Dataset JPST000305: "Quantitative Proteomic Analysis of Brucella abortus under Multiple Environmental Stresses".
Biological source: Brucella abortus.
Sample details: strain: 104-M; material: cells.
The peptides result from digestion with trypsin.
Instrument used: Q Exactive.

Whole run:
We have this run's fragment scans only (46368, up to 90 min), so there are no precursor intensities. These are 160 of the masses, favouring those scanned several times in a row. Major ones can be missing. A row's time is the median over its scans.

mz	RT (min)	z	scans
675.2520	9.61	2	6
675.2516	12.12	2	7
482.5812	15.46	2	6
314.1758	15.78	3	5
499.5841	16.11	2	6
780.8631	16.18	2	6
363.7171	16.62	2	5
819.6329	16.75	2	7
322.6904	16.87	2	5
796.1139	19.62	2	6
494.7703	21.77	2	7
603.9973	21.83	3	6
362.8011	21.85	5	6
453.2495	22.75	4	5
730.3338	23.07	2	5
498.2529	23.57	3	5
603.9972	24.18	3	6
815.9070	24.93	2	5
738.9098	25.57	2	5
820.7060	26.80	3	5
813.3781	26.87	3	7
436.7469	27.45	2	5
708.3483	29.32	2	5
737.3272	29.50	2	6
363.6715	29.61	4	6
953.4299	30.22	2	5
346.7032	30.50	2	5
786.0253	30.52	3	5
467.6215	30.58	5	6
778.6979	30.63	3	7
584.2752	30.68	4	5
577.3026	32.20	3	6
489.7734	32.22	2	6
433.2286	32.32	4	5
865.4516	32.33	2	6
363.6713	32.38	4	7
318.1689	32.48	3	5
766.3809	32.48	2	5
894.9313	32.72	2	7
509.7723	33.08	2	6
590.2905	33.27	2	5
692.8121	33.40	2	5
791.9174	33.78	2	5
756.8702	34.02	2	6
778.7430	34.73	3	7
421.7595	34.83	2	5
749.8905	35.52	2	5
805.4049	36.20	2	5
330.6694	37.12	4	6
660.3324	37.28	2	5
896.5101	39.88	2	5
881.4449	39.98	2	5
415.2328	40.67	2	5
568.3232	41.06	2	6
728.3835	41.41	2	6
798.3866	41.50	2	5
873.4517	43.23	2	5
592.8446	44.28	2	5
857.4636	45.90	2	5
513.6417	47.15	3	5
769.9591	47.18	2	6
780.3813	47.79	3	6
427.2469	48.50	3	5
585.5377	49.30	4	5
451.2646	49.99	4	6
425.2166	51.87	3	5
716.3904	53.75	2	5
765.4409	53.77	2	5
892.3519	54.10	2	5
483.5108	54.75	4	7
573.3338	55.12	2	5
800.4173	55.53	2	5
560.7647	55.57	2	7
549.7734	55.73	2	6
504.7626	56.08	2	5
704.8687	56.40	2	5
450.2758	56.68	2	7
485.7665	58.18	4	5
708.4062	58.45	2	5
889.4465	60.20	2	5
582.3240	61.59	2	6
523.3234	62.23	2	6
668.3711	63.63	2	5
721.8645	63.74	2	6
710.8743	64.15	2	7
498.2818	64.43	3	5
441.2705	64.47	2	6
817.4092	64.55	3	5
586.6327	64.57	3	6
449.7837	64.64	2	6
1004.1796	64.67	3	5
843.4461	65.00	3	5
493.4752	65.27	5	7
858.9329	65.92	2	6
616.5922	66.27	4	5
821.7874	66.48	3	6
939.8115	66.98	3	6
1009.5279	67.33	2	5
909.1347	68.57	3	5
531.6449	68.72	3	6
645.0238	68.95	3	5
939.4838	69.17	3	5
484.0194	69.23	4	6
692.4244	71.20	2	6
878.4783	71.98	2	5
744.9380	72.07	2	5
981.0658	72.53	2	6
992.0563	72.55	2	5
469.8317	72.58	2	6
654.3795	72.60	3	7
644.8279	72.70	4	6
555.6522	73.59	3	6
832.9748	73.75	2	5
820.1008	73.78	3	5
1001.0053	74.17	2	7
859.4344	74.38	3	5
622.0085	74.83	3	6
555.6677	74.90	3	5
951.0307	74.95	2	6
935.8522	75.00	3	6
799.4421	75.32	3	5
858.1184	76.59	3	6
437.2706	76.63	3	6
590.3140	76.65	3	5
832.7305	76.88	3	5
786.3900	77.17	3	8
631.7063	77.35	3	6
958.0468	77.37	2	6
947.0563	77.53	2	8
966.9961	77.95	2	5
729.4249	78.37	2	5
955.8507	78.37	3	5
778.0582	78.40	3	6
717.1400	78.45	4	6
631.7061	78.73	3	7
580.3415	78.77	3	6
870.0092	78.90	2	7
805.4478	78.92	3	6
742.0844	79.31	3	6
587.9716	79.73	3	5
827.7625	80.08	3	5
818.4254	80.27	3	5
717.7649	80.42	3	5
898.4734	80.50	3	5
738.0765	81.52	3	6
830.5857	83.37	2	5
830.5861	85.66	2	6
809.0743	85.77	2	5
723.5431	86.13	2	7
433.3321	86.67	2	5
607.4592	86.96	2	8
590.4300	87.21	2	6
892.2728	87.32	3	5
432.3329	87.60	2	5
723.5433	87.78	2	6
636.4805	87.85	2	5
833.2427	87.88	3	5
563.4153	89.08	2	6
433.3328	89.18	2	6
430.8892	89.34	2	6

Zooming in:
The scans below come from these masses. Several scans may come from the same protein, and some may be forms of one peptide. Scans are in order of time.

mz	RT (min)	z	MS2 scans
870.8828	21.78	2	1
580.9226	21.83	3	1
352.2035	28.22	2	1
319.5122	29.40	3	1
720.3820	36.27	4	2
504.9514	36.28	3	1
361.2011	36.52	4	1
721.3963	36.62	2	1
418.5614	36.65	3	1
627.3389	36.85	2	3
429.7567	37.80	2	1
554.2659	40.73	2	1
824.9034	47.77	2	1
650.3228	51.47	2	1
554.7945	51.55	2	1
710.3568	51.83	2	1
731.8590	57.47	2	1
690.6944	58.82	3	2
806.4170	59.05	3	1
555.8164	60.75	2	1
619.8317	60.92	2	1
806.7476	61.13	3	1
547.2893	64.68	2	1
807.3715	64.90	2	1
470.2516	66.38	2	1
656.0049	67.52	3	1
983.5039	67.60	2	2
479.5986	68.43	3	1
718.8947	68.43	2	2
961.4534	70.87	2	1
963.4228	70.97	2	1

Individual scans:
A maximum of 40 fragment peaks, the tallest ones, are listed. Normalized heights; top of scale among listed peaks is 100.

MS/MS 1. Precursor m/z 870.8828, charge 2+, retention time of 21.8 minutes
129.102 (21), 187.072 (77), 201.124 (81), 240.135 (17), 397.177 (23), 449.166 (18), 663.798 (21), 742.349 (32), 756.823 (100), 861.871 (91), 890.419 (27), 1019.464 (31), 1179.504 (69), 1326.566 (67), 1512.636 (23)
Annotation: 129.102 (y1-H2O); 187.072 (int. GE); 201.124 (a2); 397.177 (b4-H2O); 663.798 (y10++); 756.823 (y12++); 861.871 (precursor-H2O++); 890.419 (y7); 1019.464 (y8); 1179.504 (y9); 1326.566 (y10); 1512.636 (y12)
Sequence: EVGEFC(cam)ETNRENEK - good
From: 3-methylmercaptopropionyl-CoA dehydrogenase (BruAb2_0437, Q578S3)

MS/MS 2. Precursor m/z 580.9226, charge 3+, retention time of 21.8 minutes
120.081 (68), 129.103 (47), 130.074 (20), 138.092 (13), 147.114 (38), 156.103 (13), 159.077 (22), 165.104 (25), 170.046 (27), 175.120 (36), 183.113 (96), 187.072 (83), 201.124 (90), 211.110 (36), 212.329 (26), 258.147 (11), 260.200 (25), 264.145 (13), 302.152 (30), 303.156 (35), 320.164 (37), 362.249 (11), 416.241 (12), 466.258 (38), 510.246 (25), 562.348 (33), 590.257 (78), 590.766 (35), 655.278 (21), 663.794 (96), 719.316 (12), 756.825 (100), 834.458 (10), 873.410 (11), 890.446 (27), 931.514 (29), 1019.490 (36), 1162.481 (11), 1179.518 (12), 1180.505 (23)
The same neutral mass as scan 1, in a different charge state and at about the same time. Shared peaks include that scan's y9, y10++ and y12++.
Annotation: 120.081 (Imm-F); 129.103 (y1-H2O); 147.114 (y1); 159.077 (int. GE-CO); 187.072 (int. GE); 201.124 (a2); 211.110 (b2-H2O); 258.147 (a3); 510.246 (y8++); 590.257 (y9++); 655.278 (y10-NH3++); 663.794 (y10++); 719.316 (y11-H2O++); 756.825 (y12++); 873.410 (y7-NH3); 890.446 (y7); 1019.490 (y8); 1162.481 (y9-NH3); 1179.518 (y9)
Sequence: EVGEFC(cam)ETNRENEK - good
From: 3-methylmercaptopropionyl-CoA dehydrogenase (BruAb2_0437, Q578S3)

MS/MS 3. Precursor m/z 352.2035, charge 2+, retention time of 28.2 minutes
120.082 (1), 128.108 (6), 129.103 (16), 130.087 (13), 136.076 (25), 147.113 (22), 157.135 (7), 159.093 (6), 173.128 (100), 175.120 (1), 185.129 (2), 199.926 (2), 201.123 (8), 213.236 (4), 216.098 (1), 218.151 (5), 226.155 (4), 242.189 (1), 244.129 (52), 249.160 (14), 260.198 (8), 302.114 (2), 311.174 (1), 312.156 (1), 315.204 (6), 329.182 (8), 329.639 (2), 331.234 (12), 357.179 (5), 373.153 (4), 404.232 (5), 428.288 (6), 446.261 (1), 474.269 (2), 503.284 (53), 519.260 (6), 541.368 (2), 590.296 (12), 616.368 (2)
Annotation: 129.103 (y1-H2O); 130.087 (y1-NH3); 147.113 (y1); 157.135 (int. AL-CO); 173.128 (a2); 185.129 (int. AL); 201.123 (b2); 242.189 (y2-H2O); 260.198 (y2); 331.234 (y3); 357.179 (int. LGDA); 446.261 (y4); 503.284 (y5); 616.368 (y6)
Sequence: SLGDALK - firm
From: YCII-related domain-containing protein (BruAb1_1867, Q57B05)

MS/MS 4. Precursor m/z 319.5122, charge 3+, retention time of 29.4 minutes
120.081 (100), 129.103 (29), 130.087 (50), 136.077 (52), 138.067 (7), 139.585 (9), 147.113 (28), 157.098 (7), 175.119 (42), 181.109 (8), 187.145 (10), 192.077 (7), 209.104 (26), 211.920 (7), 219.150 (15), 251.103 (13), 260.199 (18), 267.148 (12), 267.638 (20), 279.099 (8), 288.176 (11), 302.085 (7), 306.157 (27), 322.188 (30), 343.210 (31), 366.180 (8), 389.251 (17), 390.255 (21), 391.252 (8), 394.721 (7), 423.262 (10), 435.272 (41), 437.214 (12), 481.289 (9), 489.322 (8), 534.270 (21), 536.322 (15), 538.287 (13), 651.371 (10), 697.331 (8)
Annotation: 129.103 (y1-H2O); 130.087 (y1-NH3); 136.077 (Imm-Y); 147.113 (y1); 260.199 (y2); 267.638 (b5++); 306.157 (b3); 322.188 (int. AHL); 366.180 (int. HLD); 394.721 (y6++); 423.262 (y3); 437.214 (int. AHLD); 534.270 (b5); 538.287 (y4); 651.371 (y5); 697.331 (b6)
Sequence: PAHLDYLK - firm
From: YCII-related domain-containing protein (BruAb1_1867, Q57B05)

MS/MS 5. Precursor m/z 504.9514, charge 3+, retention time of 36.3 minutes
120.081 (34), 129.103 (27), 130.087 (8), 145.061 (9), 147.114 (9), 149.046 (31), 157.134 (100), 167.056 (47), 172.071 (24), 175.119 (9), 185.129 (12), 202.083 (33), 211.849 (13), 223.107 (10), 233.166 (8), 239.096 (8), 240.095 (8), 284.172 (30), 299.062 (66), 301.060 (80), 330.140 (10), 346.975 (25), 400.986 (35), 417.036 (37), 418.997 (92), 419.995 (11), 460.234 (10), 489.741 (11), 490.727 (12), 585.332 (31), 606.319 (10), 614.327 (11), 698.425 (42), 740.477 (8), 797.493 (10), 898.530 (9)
Annotation: 129.103 (y1-H2O); 130.087 (y1-NH3); 147.114 (y1); 157.134 (a2); 185.129 (b2); 202.083 (int. SGG); 284.172 (y2); 585.332 (y5); 698.425 (y6); 797.493 (y7); 898.530 (y8)
Sequence: ALSGGAGTTVLTTVHK - good
From: Type I restriction enzyme endonuclease subunit (hsdR, Q578W6)

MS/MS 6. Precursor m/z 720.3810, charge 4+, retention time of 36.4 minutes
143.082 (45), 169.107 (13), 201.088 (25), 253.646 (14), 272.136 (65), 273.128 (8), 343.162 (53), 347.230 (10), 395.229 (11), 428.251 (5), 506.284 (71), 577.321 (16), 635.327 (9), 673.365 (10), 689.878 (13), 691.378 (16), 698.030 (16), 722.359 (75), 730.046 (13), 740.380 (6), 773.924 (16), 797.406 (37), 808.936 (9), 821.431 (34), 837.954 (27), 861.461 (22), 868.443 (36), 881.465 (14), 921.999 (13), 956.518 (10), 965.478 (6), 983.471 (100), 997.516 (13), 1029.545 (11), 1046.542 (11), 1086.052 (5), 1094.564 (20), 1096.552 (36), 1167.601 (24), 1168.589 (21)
Annotation: -
Sequence: not identified

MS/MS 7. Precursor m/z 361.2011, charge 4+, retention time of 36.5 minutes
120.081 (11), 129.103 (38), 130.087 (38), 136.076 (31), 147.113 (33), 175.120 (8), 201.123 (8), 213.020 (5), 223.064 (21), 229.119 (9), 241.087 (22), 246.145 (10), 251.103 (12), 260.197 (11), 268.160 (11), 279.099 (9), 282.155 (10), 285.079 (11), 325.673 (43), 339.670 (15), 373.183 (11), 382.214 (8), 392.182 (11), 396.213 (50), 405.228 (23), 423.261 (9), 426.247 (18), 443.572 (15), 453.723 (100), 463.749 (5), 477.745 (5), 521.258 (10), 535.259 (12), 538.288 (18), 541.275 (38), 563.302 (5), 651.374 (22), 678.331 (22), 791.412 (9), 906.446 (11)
Compared with scan 4, the neutral mass is about 485.26 Da heavier. Shared peaks include that scan's y1, y2, y3, y4 and y5. Moved by the same mass: that scan's b3 to 791.412 (b7 here).
Annotation: 129.103 (y1-H2O); 130.087 (y1-NH3); 136.076 (Imm-Y); 147.113 (y1); 201.123 (a2); 229.119 (b2); 260.197 (y2); 373.183 (int. DTR); 392.182 (int. LDY); 396.213 (b7++); 405.228 (y10+++); 423.261 (y3); 426.247 (int. TRPA); 443.572 (y11+++); 521.258 (y4-NH3); 538.288 (y4); 651.374 (y5); 791.412 (b7)
Sequence: LDTRPAHLDYLK - firm
From: YCII-related domain-containing protein (BruAb1_1867, Q57B05)

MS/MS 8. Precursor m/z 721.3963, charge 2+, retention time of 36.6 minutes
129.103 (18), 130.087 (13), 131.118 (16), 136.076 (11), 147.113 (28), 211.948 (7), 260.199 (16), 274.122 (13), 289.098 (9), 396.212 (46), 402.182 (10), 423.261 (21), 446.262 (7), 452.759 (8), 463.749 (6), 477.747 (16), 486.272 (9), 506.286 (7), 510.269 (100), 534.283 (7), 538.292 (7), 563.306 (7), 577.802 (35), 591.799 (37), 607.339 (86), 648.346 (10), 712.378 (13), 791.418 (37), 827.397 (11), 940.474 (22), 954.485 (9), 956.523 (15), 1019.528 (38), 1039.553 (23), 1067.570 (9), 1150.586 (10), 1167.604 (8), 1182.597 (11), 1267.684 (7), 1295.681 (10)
Same neutral mass as scan 7, at another charge and at about the same time. Shared peaks include that scan's b7, b7++, y1, y2, y3 and y4.
Annotation: 129.103 (y1-H2O); 130.087 (y1-NH3); 136.076 (Imm-Y); 147.113 (y1); 260.199 (y2); 396.212 (b7++); 423.261 (y3); 452.759 (b8++); 486.272 (b4); 510.269 (b9++); 538.292 (y4); 591.799 (b10++); 607.339 (y10++); 648.346 (b11++); 791.418 (b7); 956.523 (y8); 1019.528 (b9); 1182.597 (b10); 1267.684 (a11); 1295.681 (b11)
Sequence: LDTRPAHLDYLK - firm
From: YCII-related domain-containing protein (BruAb1_1867, Q57B05)

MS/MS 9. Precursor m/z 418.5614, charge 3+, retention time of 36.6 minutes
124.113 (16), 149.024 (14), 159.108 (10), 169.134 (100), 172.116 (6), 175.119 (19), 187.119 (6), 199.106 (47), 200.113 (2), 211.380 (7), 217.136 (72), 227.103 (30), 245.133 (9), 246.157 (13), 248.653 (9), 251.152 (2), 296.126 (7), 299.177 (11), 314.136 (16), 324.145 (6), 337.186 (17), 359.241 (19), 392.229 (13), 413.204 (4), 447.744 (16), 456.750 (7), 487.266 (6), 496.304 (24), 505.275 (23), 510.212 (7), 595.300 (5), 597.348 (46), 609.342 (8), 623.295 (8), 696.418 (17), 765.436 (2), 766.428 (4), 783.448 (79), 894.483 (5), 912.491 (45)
Annotation: 175.119 (y1); 199.106 (int. PE-CO); 217.136 (a2); 227.103 (int. PE); 245.133 (b2); 246.157 (y2); 248.653 (y4++); 251.152 (int. HL); 296.126 (int. PES-H2O); 299.177 (y5++); 314.136 (int. PES); 337.186 (y9+++); 359.241 (y3); 392.229 (y7++); 413.204 (int. PESV); 447.744 (y8-H2O++); 456.750 (y8++); 496.304 (y4); 505.275 (y9++); 597.348 (y5); 696.418 (y6); 765.436 (y7-H2O); 766.428 (y7-NH3); 783.448 (y7); 894.483 (y8-H2O); 912.491 (y8)
Sequence: IMPESVTHLAR - firm
From: 3-methylmercaptopropionyl-CoA dehydrogenase (BruAb2_0437, Q578S3)

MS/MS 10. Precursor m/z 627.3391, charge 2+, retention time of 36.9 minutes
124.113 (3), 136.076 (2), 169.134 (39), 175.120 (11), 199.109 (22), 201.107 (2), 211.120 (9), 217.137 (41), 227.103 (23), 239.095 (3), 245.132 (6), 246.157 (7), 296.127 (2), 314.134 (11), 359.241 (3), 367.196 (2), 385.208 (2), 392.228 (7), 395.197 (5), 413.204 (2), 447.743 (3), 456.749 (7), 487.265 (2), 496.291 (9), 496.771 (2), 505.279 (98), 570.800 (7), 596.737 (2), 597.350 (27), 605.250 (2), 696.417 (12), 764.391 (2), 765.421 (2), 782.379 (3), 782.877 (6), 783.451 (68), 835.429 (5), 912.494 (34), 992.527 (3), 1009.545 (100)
Same neutral mass as scan 9, at another charge and at about the same time. Shared peaks include that scan's y3, y5, y6, y7, y7++, y8, y8++ and y9++.
Annotation: 175.120 (y1); 199.109 (int. PE-CO); 217.137 (a2); 227.103 (int. PE); 245.132 (b2); 246.157 (y2); 296.127 (int. PES-H2O); 314.134 (int. PES); 359.241 (y3); 392.228 (y7++); 413.204 (int. PESV); 447.743 (y8-H2O++); 456.749 (y8++); 496.771 (y9-NH3++); 505.279 (y9++); 570.800 (y10++); 597.350 (y5); 696.417 (y6); 783.451 (y7); 912.494 (y8); 992.527 (y9-NH3); 1009.545 (y9)
Sequence: IMPESVTHLAR - firm
From: 3-methylmercaptopropionyl-CoA dehydrogenase (BruAb2_0437, Q578S3)

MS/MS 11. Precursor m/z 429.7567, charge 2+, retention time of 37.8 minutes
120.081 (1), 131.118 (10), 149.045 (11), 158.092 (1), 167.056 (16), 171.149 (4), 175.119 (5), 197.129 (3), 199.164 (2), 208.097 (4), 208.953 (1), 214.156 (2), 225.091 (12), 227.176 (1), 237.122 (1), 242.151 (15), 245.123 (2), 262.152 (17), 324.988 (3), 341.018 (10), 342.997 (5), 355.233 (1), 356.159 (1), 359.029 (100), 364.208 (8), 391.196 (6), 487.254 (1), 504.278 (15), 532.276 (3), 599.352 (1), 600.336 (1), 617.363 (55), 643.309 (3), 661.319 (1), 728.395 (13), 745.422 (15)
Annotation: 158.092 (y1-NH3); 175.119 (y1); 214.156 (a2); 227.176 (int. LL); 242.151 (b2); 245.123 (y2-NH3); 262.152 (y2); 355.233 (b3); 364.208 (y6-H2O++); 391.196 (y3); 487.254 (y4-NH3); 504.278 (y4); 599.352 (y5-H2O); 600.336 (y5-NH3); 617.363 (y5); 728.395 (y6-NH3); 745.422 (y6)
Sequence: IQLLESR - firm
From: Type I restriction enzyme endonuclease subunit (hsdR, Q578W6)

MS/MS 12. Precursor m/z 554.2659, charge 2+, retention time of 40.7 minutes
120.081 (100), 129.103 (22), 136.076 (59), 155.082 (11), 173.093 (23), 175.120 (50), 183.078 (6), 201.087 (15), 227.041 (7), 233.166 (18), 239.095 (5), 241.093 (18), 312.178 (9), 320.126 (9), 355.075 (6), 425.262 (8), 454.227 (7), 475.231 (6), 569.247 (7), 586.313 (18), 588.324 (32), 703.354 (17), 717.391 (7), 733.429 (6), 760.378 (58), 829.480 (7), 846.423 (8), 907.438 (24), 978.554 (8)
Annotation: 120.081 (Imm-F); 136.076 (Imm-Y); 173.093 (a2); 175.120 (y1); 183.078 (b2-H2O); 201.087 (b2); 312.178 (y2); 320.126 (int. FGD); 425.262 (y3); 454.227 (y7++); 588.324 (y4); 703.354 (y5); 760.378 (y6); 907.438 (y7)
Sequence: EAFGDYLHR - firm
From: Type I restriction enzyme endonuclease subunit (hsdR, Q578W6)

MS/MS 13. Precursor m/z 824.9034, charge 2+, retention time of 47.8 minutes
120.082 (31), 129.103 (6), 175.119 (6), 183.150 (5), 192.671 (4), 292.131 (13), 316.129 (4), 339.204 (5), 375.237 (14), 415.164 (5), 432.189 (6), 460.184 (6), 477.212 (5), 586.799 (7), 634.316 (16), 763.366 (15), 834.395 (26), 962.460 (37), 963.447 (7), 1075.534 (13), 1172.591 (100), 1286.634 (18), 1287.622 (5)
Annotation: 120.082 (Imm-F); 175.119 (y1); 292.131 (b3); 339.204 (int. PIQ); 375.237 (y3); 460.184 (b5-NH3); 477.212 (b5); 586.799 (y11++); 634.316 (y6); 763.366 (y7); 834.395 (y8); 962.460 (y9); 1075.534 (y10); 1172.591 (y11); 1286.634 (y12)
Sequence: SGFANPIQAESGDSLR - firm
From: Type I restriction enzyme endonuclease subunit (hsdR, Q578W6)

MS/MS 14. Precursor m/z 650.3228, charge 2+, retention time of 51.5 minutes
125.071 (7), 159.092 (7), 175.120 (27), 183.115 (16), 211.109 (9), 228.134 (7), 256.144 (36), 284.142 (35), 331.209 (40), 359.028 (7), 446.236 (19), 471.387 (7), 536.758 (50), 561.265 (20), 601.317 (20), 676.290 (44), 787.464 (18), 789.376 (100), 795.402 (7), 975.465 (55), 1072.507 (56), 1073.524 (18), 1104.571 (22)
Annotation: 159.092 (Imm-W); 175.120 (y1); 211.109 (b2-NH3); 228.134 (b2); 256.144 (int. PW-CO); 284.142 (int. PW); 331.209 (y3); 446.236 (y4); 536.758 (y9++); 561.265 (y5); 676.290 (y6); 789.376 (y7); 1072.507 (y9)
Sequence: LNPWLDDDGVR - firm
From: Type I restriction enzyme endonuclease subunit (hsdR, Q578W6)

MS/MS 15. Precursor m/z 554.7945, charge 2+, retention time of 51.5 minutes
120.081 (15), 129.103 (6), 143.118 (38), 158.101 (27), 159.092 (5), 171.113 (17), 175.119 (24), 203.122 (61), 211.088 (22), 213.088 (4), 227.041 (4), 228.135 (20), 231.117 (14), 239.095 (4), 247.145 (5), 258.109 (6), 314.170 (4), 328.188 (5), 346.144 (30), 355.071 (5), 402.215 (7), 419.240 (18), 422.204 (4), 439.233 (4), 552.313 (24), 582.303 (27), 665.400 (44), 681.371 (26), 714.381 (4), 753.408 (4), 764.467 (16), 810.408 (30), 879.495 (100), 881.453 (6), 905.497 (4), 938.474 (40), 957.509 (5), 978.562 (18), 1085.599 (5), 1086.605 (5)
Annotation: 120.081 (Imm-F); 143.118 (a2); 171.113 (b2); 175.119 (y1); 228.135 (b3); 258.109 (int. GAE); 402.215 (y3-NH3); 419.240 (y3); 582.303 (y4); 681.371 (y5); 810.408 (y6); 881.453 (y7); 938.474 (y8)
Sequence: GLGAEVYPFR - firm
From: Phosphomannomutase, hypothetical (BruAb1_0560, Q57EJ3)

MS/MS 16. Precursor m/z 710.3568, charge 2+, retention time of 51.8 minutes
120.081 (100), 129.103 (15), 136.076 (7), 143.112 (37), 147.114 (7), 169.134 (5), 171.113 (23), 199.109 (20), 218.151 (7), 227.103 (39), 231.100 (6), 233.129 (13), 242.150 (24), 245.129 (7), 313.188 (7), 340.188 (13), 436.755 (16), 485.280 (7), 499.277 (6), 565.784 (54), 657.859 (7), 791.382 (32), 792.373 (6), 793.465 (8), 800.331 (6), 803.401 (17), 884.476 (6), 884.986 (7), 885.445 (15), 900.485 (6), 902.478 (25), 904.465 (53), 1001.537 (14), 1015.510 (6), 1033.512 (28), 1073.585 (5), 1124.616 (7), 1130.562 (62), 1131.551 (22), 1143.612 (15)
Annotation: 120.081 (Imm-F); 129.103 (y1-H2O); 147.114 (y1); 199.109 (int. PE-CO); 218.151 (y2); 227.103 (int. PE); 245.129 (int. FP); 340.188 (int. PEL); 565.784 (y10++); 791.382 (y7); 904.465 (y8); 1033.512 (y9); 1130.562 (y10)
Sequence: AAFPELSEDEIAK - firm
From: Type I restriction enzyme endonuclease subunit (hsdR, Q578W6)

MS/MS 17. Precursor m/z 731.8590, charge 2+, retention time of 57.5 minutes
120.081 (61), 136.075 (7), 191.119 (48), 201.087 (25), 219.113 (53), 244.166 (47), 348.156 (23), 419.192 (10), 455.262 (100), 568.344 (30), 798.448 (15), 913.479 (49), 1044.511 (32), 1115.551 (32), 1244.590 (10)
Annotation: 120.081 (Imm-F); 191.119 (a2); 201.087 (int. AE); 219.113 (b2); 244.166 (y2); 348.156 (b3); 419.192 (b4); 455.262 (y4); 568.344 (y5); 798.448 (y7); 913.479 (y8); 1044.511 (y9); 1115.551 (y10); 1244.590 (y11)
Sequence: FAEAMDMVLPNPK - firm
From: Type I restriction enzyme endonuclease subunit (hsdR, Q578W6)

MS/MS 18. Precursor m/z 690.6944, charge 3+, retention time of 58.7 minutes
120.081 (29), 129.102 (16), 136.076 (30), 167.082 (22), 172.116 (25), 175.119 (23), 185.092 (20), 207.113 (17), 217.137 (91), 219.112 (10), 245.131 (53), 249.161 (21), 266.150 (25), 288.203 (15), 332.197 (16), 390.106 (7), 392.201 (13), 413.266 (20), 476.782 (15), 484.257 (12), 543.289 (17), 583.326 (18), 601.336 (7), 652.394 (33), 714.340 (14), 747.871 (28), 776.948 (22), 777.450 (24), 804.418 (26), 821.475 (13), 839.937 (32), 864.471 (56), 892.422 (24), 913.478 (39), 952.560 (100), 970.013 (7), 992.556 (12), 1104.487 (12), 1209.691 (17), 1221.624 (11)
Annotation: 120.081 (Imm-F); 175.119 (y1); 217.137 (a2); 219.112 (int. FA); 245.131 (b2); 332.197 (int. LFA); 390.106 (int. C(cam)ND); 392.201 (b3); 652.394 (y5); 747.871 (y12++); 804.418 (y13++); 839.937 (y14++); 864.471 (y7); 913.478 (y15++); 970.013 (y16++); 992.556 (y8); 1221.624 (y10)
Sequence: MLFALLC(cam)NDKPDHLQVR - firm
From: YCII-related domain-containing protein (BruAb1_1867, Q57B05)

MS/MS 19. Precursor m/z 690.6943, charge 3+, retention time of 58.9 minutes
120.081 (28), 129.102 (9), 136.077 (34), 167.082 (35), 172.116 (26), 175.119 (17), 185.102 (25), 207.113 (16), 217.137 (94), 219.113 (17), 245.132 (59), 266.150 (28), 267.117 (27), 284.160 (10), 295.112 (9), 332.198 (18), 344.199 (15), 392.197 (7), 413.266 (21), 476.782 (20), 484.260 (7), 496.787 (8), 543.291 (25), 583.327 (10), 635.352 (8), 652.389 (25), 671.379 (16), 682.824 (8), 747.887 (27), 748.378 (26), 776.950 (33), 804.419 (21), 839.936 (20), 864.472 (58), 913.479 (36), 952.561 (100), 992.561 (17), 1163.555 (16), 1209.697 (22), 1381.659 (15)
The same precursor as scan 18 and at about the same time. The peaks in common include scan 18's y1, y5, y7, y8, y12++, y13++, y14++ and y15++.
Annotation: 120.081 (Imm-F); 175.119 (y1); 217.137 (a2); 219.113 (int. FA); 245.132 (b2); 332.198 (int. LFA); 392.197 (b3); 496.787 (y8++); 635.352 (y5-NH3); 652.389 (y5); 682.824 (y11-NH3++); 747.887 (y12++); 804.419 (y13++); 839.936 (y14++); 864.472 (y7); 913.479 (y15++); 992.561 (y8); 1381.659 (y11)
Sequence: MLFALLC(cam)NDKPDHLQVR - firm
From: YCII-related domain-containing protein (BruAb1_1867, Q57B05)

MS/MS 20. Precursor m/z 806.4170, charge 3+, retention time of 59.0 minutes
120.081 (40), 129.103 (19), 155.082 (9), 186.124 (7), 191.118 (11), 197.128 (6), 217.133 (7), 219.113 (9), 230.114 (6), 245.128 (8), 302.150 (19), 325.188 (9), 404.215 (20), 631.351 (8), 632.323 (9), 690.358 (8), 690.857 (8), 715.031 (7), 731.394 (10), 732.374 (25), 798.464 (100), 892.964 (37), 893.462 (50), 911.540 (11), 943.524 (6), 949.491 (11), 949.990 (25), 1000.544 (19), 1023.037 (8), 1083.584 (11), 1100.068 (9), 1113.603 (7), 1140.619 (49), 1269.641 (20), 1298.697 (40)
Annotation: 120.081 (Imm-F); 129.103 (y1-H2O); 155.082 (int. GP); 186.124 (int. GK); 191.118 (a2); 217.133 (int. PF-CO); 219.113 (b2); 245.128 (int. PF); 302.150 (int. GPF); 404.215 (y4); 632.323 (y6); 690.358 (b7); 731.394 (y7); 892.964 (y18++); 893.462 (b18++); 949.491 (y19++); 949.990 (y19++ M+1); 1023.037 (y20++); 1100.068 (y22++); 1298.697 (y13)
Sequence: FAGPFLGEDGKPNGSLVVVEAADK - good
From: YCII-related domain-containing protein (BruAb1_1867, Q57B05)

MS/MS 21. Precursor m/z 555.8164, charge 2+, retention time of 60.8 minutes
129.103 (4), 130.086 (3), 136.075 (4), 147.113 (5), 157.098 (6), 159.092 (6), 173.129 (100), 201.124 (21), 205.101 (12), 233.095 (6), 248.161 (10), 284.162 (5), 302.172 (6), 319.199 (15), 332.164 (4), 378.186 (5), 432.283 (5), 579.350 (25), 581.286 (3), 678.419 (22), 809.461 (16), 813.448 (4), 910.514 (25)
Annotation: 129.103 (y1-H2O); 130.086 (y1-NH3); 147.113 (y1); 173.129 (a2); 201.124 (b2); 205.101 (int. TM-CO); 233.095 (int. TM); 248.161 (y2); 284.162 (b3-H2O); 302.172 (b3); 319.199 (y3); 332.164 (int. TMV); 378.186 (int. MVF); 432.283 (y4); 579.350 (y5); 678.419 (y6); 809.461 (y7); 910.514 (y8)
Sequence: SLTMVFLATK - firm
From: Type I restriction enzyme endonuclease subunit (hsdR, Q578W6)

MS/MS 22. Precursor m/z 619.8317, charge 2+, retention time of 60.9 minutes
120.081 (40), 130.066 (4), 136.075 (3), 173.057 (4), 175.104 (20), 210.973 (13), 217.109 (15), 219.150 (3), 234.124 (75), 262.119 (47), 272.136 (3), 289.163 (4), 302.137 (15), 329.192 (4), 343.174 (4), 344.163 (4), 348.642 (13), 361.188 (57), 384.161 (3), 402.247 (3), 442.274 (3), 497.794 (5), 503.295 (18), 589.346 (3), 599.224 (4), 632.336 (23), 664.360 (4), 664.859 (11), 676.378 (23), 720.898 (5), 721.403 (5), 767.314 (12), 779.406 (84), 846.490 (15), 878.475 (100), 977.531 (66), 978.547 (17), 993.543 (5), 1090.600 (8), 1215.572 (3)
Annotation: 120.081 (Imm-F); 234.124 (a2); 262.119 (b2); 272.136 (y3-NH3); 289.163 (y3); 343.174 (b3-H2O); 344.163 (b3-NH3); 361.188 (b3); 402.247 (y4); 503.295 (y5); 632.336 (y6); 779.406 (y7); 878.475 (y8)
Sequence: NFVVFETIGGR - firm
From: Type I restriction enzyme endonuclease subunit (hsdR, Q578W6)

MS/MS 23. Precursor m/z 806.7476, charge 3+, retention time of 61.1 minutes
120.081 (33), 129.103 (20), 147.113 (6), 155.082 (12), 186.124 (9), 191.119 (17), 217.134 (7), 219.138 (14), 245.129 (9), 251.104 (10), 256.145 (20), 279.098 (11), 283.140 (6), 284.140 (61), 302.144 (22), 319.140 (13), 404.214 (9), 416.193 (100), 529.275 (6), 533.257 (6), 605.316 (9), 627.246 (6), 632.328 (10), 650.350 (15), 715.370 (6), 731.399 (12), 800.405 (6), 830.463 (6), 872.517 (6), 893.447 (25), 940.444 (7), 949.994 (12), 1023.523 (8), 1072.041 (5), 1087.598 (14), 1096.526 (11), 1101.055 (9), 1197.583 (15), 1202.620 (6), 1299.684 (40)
Against scan 20, the neutral mass is about 0.99 Da heavier. Recurring here: that scan's y4, y6 and y7. Moved by the same mass, divided by the ion's charge: that scan's y13 to 1299.684, y18++ to 893.447, y19++ to 949.994, y20++ to 1023.523.
Annotation: 120.081 (Imm-F); 129.103 (y1-H2O); 147.113 (y1); 191.119 (a2); 404.214 (y4); 533.257 (y5); 632.328 (y6); 650.350 (y13++); 731.399 (y7); 800.405 (y16++); 830.463 (y8); 893.447 (y18++); 949.994 (y19++); 1023.523 (y20++); 1072.041 (y21++); 1087.598 (y11); 1202.620 (y12); 1299.684 (y13)
Sequence: FAGPFLGEDGKPN(deam)GSLVVVEAADK - firm
From: YCII-related domain-containing protein (BruAb1_1867, Q57B05)

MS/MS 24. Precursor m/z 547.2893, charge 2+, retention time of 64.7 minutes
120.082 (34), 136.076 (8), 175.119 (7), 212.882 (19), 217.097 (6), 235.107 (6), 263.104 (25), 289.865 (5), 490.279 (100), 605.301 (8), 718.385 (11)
Annotation: 120.082 (Imm-F); 175.119 (y1); 235.107 (a2); 263.104 (b2); 490.279 (y4); 605.301 (y5); 718.385 (y6)
Sequence: FDILDPAFR - firm
From: Type I restriction enzyme endonuclease subunit (hsdR, Q578W6)

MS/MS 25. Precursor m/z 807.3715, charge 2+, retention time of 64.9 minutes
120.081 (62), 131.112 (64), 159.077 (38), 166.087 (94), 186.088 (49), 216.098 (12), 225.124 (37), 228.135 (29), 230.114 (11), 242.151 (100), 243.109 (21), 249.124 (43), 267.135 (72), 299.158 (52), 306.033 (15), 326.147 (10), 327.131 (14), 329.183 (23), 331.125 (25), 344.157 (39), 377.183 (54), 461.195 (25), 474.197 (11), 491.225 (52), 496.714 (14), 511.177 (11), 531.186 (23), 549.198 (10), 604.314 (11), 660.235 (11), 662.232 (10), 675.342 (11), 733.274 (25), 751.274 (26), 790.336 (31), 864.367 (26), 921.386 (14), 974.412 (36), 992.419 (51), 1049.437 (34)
Annotation: 120.081 (Imm-F); 159.077 (int. GT); 166.087 (y1); 186.088 (int. NA); 216.098 (int. QS); 225.124 (b2-NH3); 228.135 (int. LN); 230.114 (int. AGT); 242.151 (b2); 243.109 (int. NAG); 249.124 (y2-H2O); 267.135 (y2); 329.183 (b3); 331.125 (int. SGAD); 344.157 (int. QSGA); 377.183 (y4-H2O); 491.225 (y5-H2O); 604.314 (y6-H2O); 790.336 (b8); 921.386 (b9); 974.412 (b10-H2O); 992.419 (b10)
Sequence: IQSGADSMMALNAGTF - good
From: 3-methylmercaptopropionyl-CoA dehydrogenase (BruAb2_0437, Q578S3)

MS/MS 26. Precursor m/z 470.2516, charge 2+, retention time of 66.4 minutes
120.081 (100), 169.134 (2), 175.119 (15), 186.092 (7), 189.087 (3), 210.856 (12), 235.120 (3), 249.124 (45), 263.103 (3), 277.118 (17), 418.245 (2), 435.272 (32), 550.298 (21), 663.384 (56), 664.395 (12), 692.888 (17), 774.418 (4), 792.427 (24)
Annotation: 120.081 (Imm-F); 175.119 (y1); 249.124 (a2); 263.103 (int. DF); 277.118 (b2); 418.245 (y3-NH3); 435.272 (y3); 550.298 (y4); 663.384 (y5); 774.418 (y6-H2O); 792.427 (y6)
Sequence: FELDFLR - firm
From: Type I restriction enzyme endonuclease subunit (hsdR, Q578W6)

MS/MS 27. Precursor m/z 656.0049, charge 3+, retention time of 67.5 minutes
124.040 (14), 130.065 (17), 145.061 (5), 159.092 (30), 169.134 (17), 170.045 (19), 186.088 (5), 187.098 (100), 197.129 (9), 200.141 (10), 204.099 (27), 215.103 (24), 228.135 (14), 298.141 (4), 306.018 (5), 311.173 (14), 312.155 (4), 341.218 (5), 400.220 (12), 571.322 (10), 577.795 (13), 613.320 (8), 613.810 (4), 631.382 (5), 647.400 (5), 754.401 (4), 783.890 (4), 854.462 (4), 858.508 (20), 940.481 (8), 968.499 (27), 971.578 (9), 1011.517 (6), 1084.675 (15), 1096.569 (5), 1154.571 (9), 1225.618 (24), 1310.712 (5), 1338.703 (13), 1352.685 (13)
Annotation: 159.092 (Imm-W); 186.088 (y2-H2O); 204.099 (y2); 215.103 (b2); 298.141 (b3-H2O); 311.173 (int. NPV); 400.220 (y4); 571.322 (b5); 577.795 (b9++); 613.320 (b10++); 783.890 (b13++); 854.462 (b7); 968.499 (b8); 1154.571 (b9); 1225.618 (b10); 1310.712 (a11); 1338.703 (b11)
Sequence: DVTVRPWNWAINNPVNA - firm
From: YCII-related domain-containing protein (BruAb1_1867, Q57B05)

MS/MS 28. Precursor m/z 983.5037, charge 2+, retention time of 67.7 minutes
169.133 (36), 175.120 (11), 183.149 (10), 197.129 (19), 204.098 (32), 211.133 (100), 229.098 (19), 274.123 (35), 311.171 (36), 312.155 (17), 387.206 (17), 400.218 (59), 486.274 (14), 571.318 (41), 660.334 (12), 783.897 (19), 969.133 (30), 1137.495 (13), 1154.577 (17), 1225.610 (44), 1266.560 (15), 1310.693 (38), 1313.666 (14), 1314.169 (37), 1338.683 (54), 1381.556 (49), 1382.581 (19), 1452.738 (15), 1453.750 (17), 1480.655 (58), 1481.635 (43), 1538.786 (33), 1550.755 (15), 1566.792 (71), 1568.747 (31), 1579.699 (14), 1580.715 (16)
The same neutral mass as scan 27, at another charge and at about the same time. Recurring here: that scan's b5, b9, b10, b11, b13++, y2 and y4.
Annotation: 204.098 (y2); 311.171 (int. NPV); 400.218 (y4); 571.318 (b5); 783.897 (b13++); 1154.577 (b9); 1225.610 (b10); 1310.693 (a11); 1338.683 (b11); 1452.738 (b12); 1453.750 (b12 M+1); 1538.786 (a13); 1566.792 (b13)
Sequence: DVTVRPWNWAINNPVNA - good
From: YCII-related domain-containing protein (BruAb1_1867, Q57B05)

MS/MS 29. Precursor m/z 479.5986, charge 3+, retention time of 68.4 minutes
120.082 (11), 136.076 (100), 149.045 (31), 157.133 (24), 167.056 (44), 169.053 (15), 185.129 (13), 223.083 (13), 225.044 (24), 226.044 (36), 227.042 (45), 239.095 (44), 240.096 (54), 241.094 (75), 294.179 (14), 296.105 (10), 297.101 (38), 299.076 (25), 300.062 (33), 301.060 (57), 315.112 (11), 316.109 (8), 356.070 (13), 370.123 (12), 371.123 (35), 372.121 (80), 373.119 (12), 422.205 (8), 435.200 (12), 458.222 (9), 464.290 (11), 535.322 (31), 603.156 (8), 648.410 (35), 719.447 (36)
Annotation: 120.082 (Imm-F); 136.076 (Imm-Y); 157.133 (a2); 185.129 (b2); 294.179 (y2); 458.222 (b5); 464.290 (y4); 535.322 (y5); 648.410 (y6); 719.447 (y7)
Sequence: IAASDPYALAGLFK - firm
From: YCII-related domain-containing protein (BruAb1_1867, Q57B05)

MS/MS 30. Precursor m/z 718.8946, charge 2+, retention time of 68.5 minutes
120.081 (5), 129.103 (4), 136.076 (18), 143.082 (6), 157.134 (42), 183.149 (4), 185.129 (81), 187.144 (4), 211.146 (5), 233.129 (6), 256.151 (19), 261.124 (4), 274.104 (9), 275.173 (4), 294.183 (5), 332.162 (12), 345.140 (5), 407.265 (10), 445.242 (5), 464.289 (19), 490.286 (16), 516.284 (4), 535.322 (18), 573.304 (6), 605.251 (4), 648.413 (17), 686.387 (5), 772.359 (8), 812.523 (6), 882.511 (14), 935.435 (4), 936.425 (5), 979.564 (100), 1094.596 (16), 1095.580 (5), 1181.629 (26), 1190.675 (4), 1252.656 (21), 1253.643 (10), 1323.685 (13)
The same neutral mass as scan 29, at another charge and at about the same time. Shared peaks include that scan's b2, y2, y4, y5 and y6.
Annotation: 120.081 (Imm-F); 129.103 (y1-H2O); 136.076 (Imm-Y); 143.082 (int. AA); 157.134 (a2); 185.129 (b2); 233.129 (int. PY-CO); 261.124 (int. PY); 274.104 (int. ASD); 294.183 (y2); 332.162 (int. PYA); 345.140 (int. AASD); 407.265 (y3); 464.289 (y4); 490.286 (y9++); 516.284 (int. PYALA); 535.322 (y5); 573.304 (int. PYALAG); 648.413 (y6); 882.511 (y8); 979.564 (y9); 1094.596 (y10); 1181.629 (y11); 1252.656 (y12); 1323.685 (y13)
Sequence: IAASDPYALAGLFK - firm
From: YCII-related domain-containing protein (BruAb1_1867, Q57B05)

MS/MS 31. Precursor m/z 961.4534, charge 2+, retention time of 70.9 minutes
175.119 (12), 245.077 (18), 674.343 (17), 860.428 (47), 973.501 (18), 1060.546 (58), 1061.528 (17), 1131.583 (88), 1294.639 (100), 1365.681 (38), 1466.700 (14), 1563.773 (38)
Annotation: 175.119 (y1); 245.077 (b2); 674.343 (y5); 860.428 (y6); 973.501 (y7); 1060.546 (y8); 1131.583 (y9); 1294.639 (y10); 1365.681 (y11); 1563.773 (y13)
Sequence: DENPTAYASLWEQLER - firm
From: Type I restriction enzyme endonuclease subunit (hsdR, Q578W6)

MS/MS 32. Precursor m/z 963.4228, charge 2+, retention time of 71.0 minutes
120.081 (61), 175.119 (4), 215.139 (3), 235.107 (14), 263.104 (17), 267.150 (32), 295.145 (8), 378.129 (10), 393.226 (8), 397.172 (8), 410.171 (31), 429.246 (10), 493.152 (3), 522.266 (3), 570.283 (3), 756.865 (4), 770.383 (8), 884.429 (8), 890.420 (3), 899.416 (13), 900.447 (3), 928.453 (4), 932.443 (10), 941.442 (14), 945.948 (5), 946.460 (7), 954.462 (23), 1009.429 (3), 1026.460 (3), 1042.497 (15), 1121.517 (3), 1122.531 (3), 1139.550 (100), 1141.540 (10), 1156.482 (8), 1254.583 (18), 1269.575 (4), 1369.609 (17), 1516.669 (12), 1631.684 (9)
Annotation: 120.081 (Imm-F); 175.119 (y1); 235.107 (int. FD-CO); 263.104 (int. FD); 267.150 (a2); 295.145 (b2); 378.129 (int. DFD); 393.226 (y3); 410.171 (b3); 522.266 (y4); 570.283 (y10++); 770.383 (y6); 884.429 (y7); 1042.497 (y9); 1122.531 (y10-NH3); 1139.550 (y10); 1254.583 (y11); 1369.609 (y12); 1516.669 (y13); 1631.684 (y14)
Sequence: FFDFDDPSANTFEFAR - firm
From: Type I restriction enzyme endonuclease subunit (hsdR, Q578W6)

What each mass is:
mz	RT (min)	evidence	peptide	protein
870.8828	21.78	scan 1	EVGEFC(cam)ETNRENEK	3-methylmercaptopropionyl-CoA dehydrogenase (Q578S3)
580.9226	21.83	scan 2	EVGEFC(cam)ETNRENEK	3-methylmercaptopropionyl-CoA dehydrogenase (Q578S3)
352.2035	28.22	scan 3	SLGDALK	YCII-related domain-containing protein (Q57B05)
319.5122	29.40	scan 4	PAHLDYLK	YCII-related domain-containing protein (Q57B05)
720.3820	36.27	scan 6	unlabelled	-
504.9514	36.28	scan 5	ALSGGAGTTVLTTVHK	hsdR
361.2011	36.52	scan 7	LDTRPAHLDYLK	YCII-related domain-containing protein (Q57B05)
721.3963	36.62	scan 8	LDTRPAHLDYLK	YCII-related domain-containing protein (Q57B05)
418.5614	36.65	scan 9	IMPESVTHLAR	3-methylmercaptopropionyl-CoA dehydrogenase (Q578S3)
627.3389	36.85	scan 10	IMPESVTHLAR	3-methylmercaptopropionyl-CoA dehydrogenase (Q578S3)
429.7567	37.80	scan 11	IQLLESR	hsdR
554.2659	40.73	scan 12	EAFGDYLHR	hsdR
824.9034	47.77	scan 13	SGFANPIQAESGDSLR	hsdR
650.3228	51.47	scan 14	LNPWLDDDGVR	hsdR
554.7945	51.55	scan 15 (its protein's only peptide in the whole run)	GLGAEVYPFR	Phosphomannomutase, hypothetical (Q57EJ3) (rests on one peptide)
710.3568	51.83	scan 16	AAFPELSEDEIAK	hsdR
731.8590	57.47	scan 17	FAEAMDMVLPNPK	hsdR
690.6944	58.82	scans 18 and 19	MLFALLC(cam)NDKPDHLQVR	YCII-related domain-containing protein (Q57B05)
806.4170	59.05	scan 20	FAGPFLGEDGKPNGSLVVVEAADK	YCII-related domain-containing protein (Q57B05)
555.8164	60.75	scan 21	SLTMVFLATK	hsdR
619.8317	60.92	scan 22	NFVVFETIGGR	hsdR
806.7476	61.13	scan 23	FAGPFLGEDGKPN(deam)GSLVVVEAADK	YCII-related domain-containing protein (Q57B05)
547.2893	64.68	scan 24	FDILDPAFR	hsdR
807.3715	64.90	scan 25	IQSGADSMMALNAGTF	3-methylmercaptopropionyl-CoA dehydrogenase (Q578S3)
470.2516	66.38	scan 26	FELDFLR	hsdR
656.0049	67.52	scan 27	DVTVRPWNWAINNPVNA	YCII-related domain-containing protein (Q57B05)
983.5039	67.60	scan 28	DVTVRPWNWAINNPVNA	YCII-related domain-containing protein (Q57B05)
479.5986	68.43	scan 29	IAASDPYALAGLFK	YCII-related domain-containing protein (Q57B05)
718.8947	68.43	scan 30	IAASDPYALAGLFK	YCII-related domain-containing protein (Q57B05)
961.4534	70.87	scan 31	DENPTAYASLWEQLER	hsdR
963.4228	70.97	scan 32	FFDFDDPSANTFEFAR	hsdR

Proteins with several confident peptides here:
- Scans 1, 2, 9, 10 and 25: 3 peptides of 3-methylmercaptopropionyl-CoA dehydrogenase (BruAb2_0437, Q578S3). These scans cover residues 470-483 and 571-597 of its 597 residues.
- Scans 3, 4, 7, 8, 18, 19, 20, 23, 27, 28, 29 and 30: 7 peptides of YCII-related domain-containing protein (BruAb1_1867, Q57B05). These scans cover residues 1-60 and 66-96 of its 96 residues.
- Scans 5, 11, 12, 13, 14, 16, 17, 21, 22, 24, 26, 31 and 32: 13 peptides of Type I restriction enzyme endonuclease subunit (hsdR, Q578W6). These scans cover residues 59-69, 115-130, 263-273, 316-325, 357-372, 374-389, 452-460, 497-509, 697-703, 735-754, 812-820 and 849-864 of its 989 residues.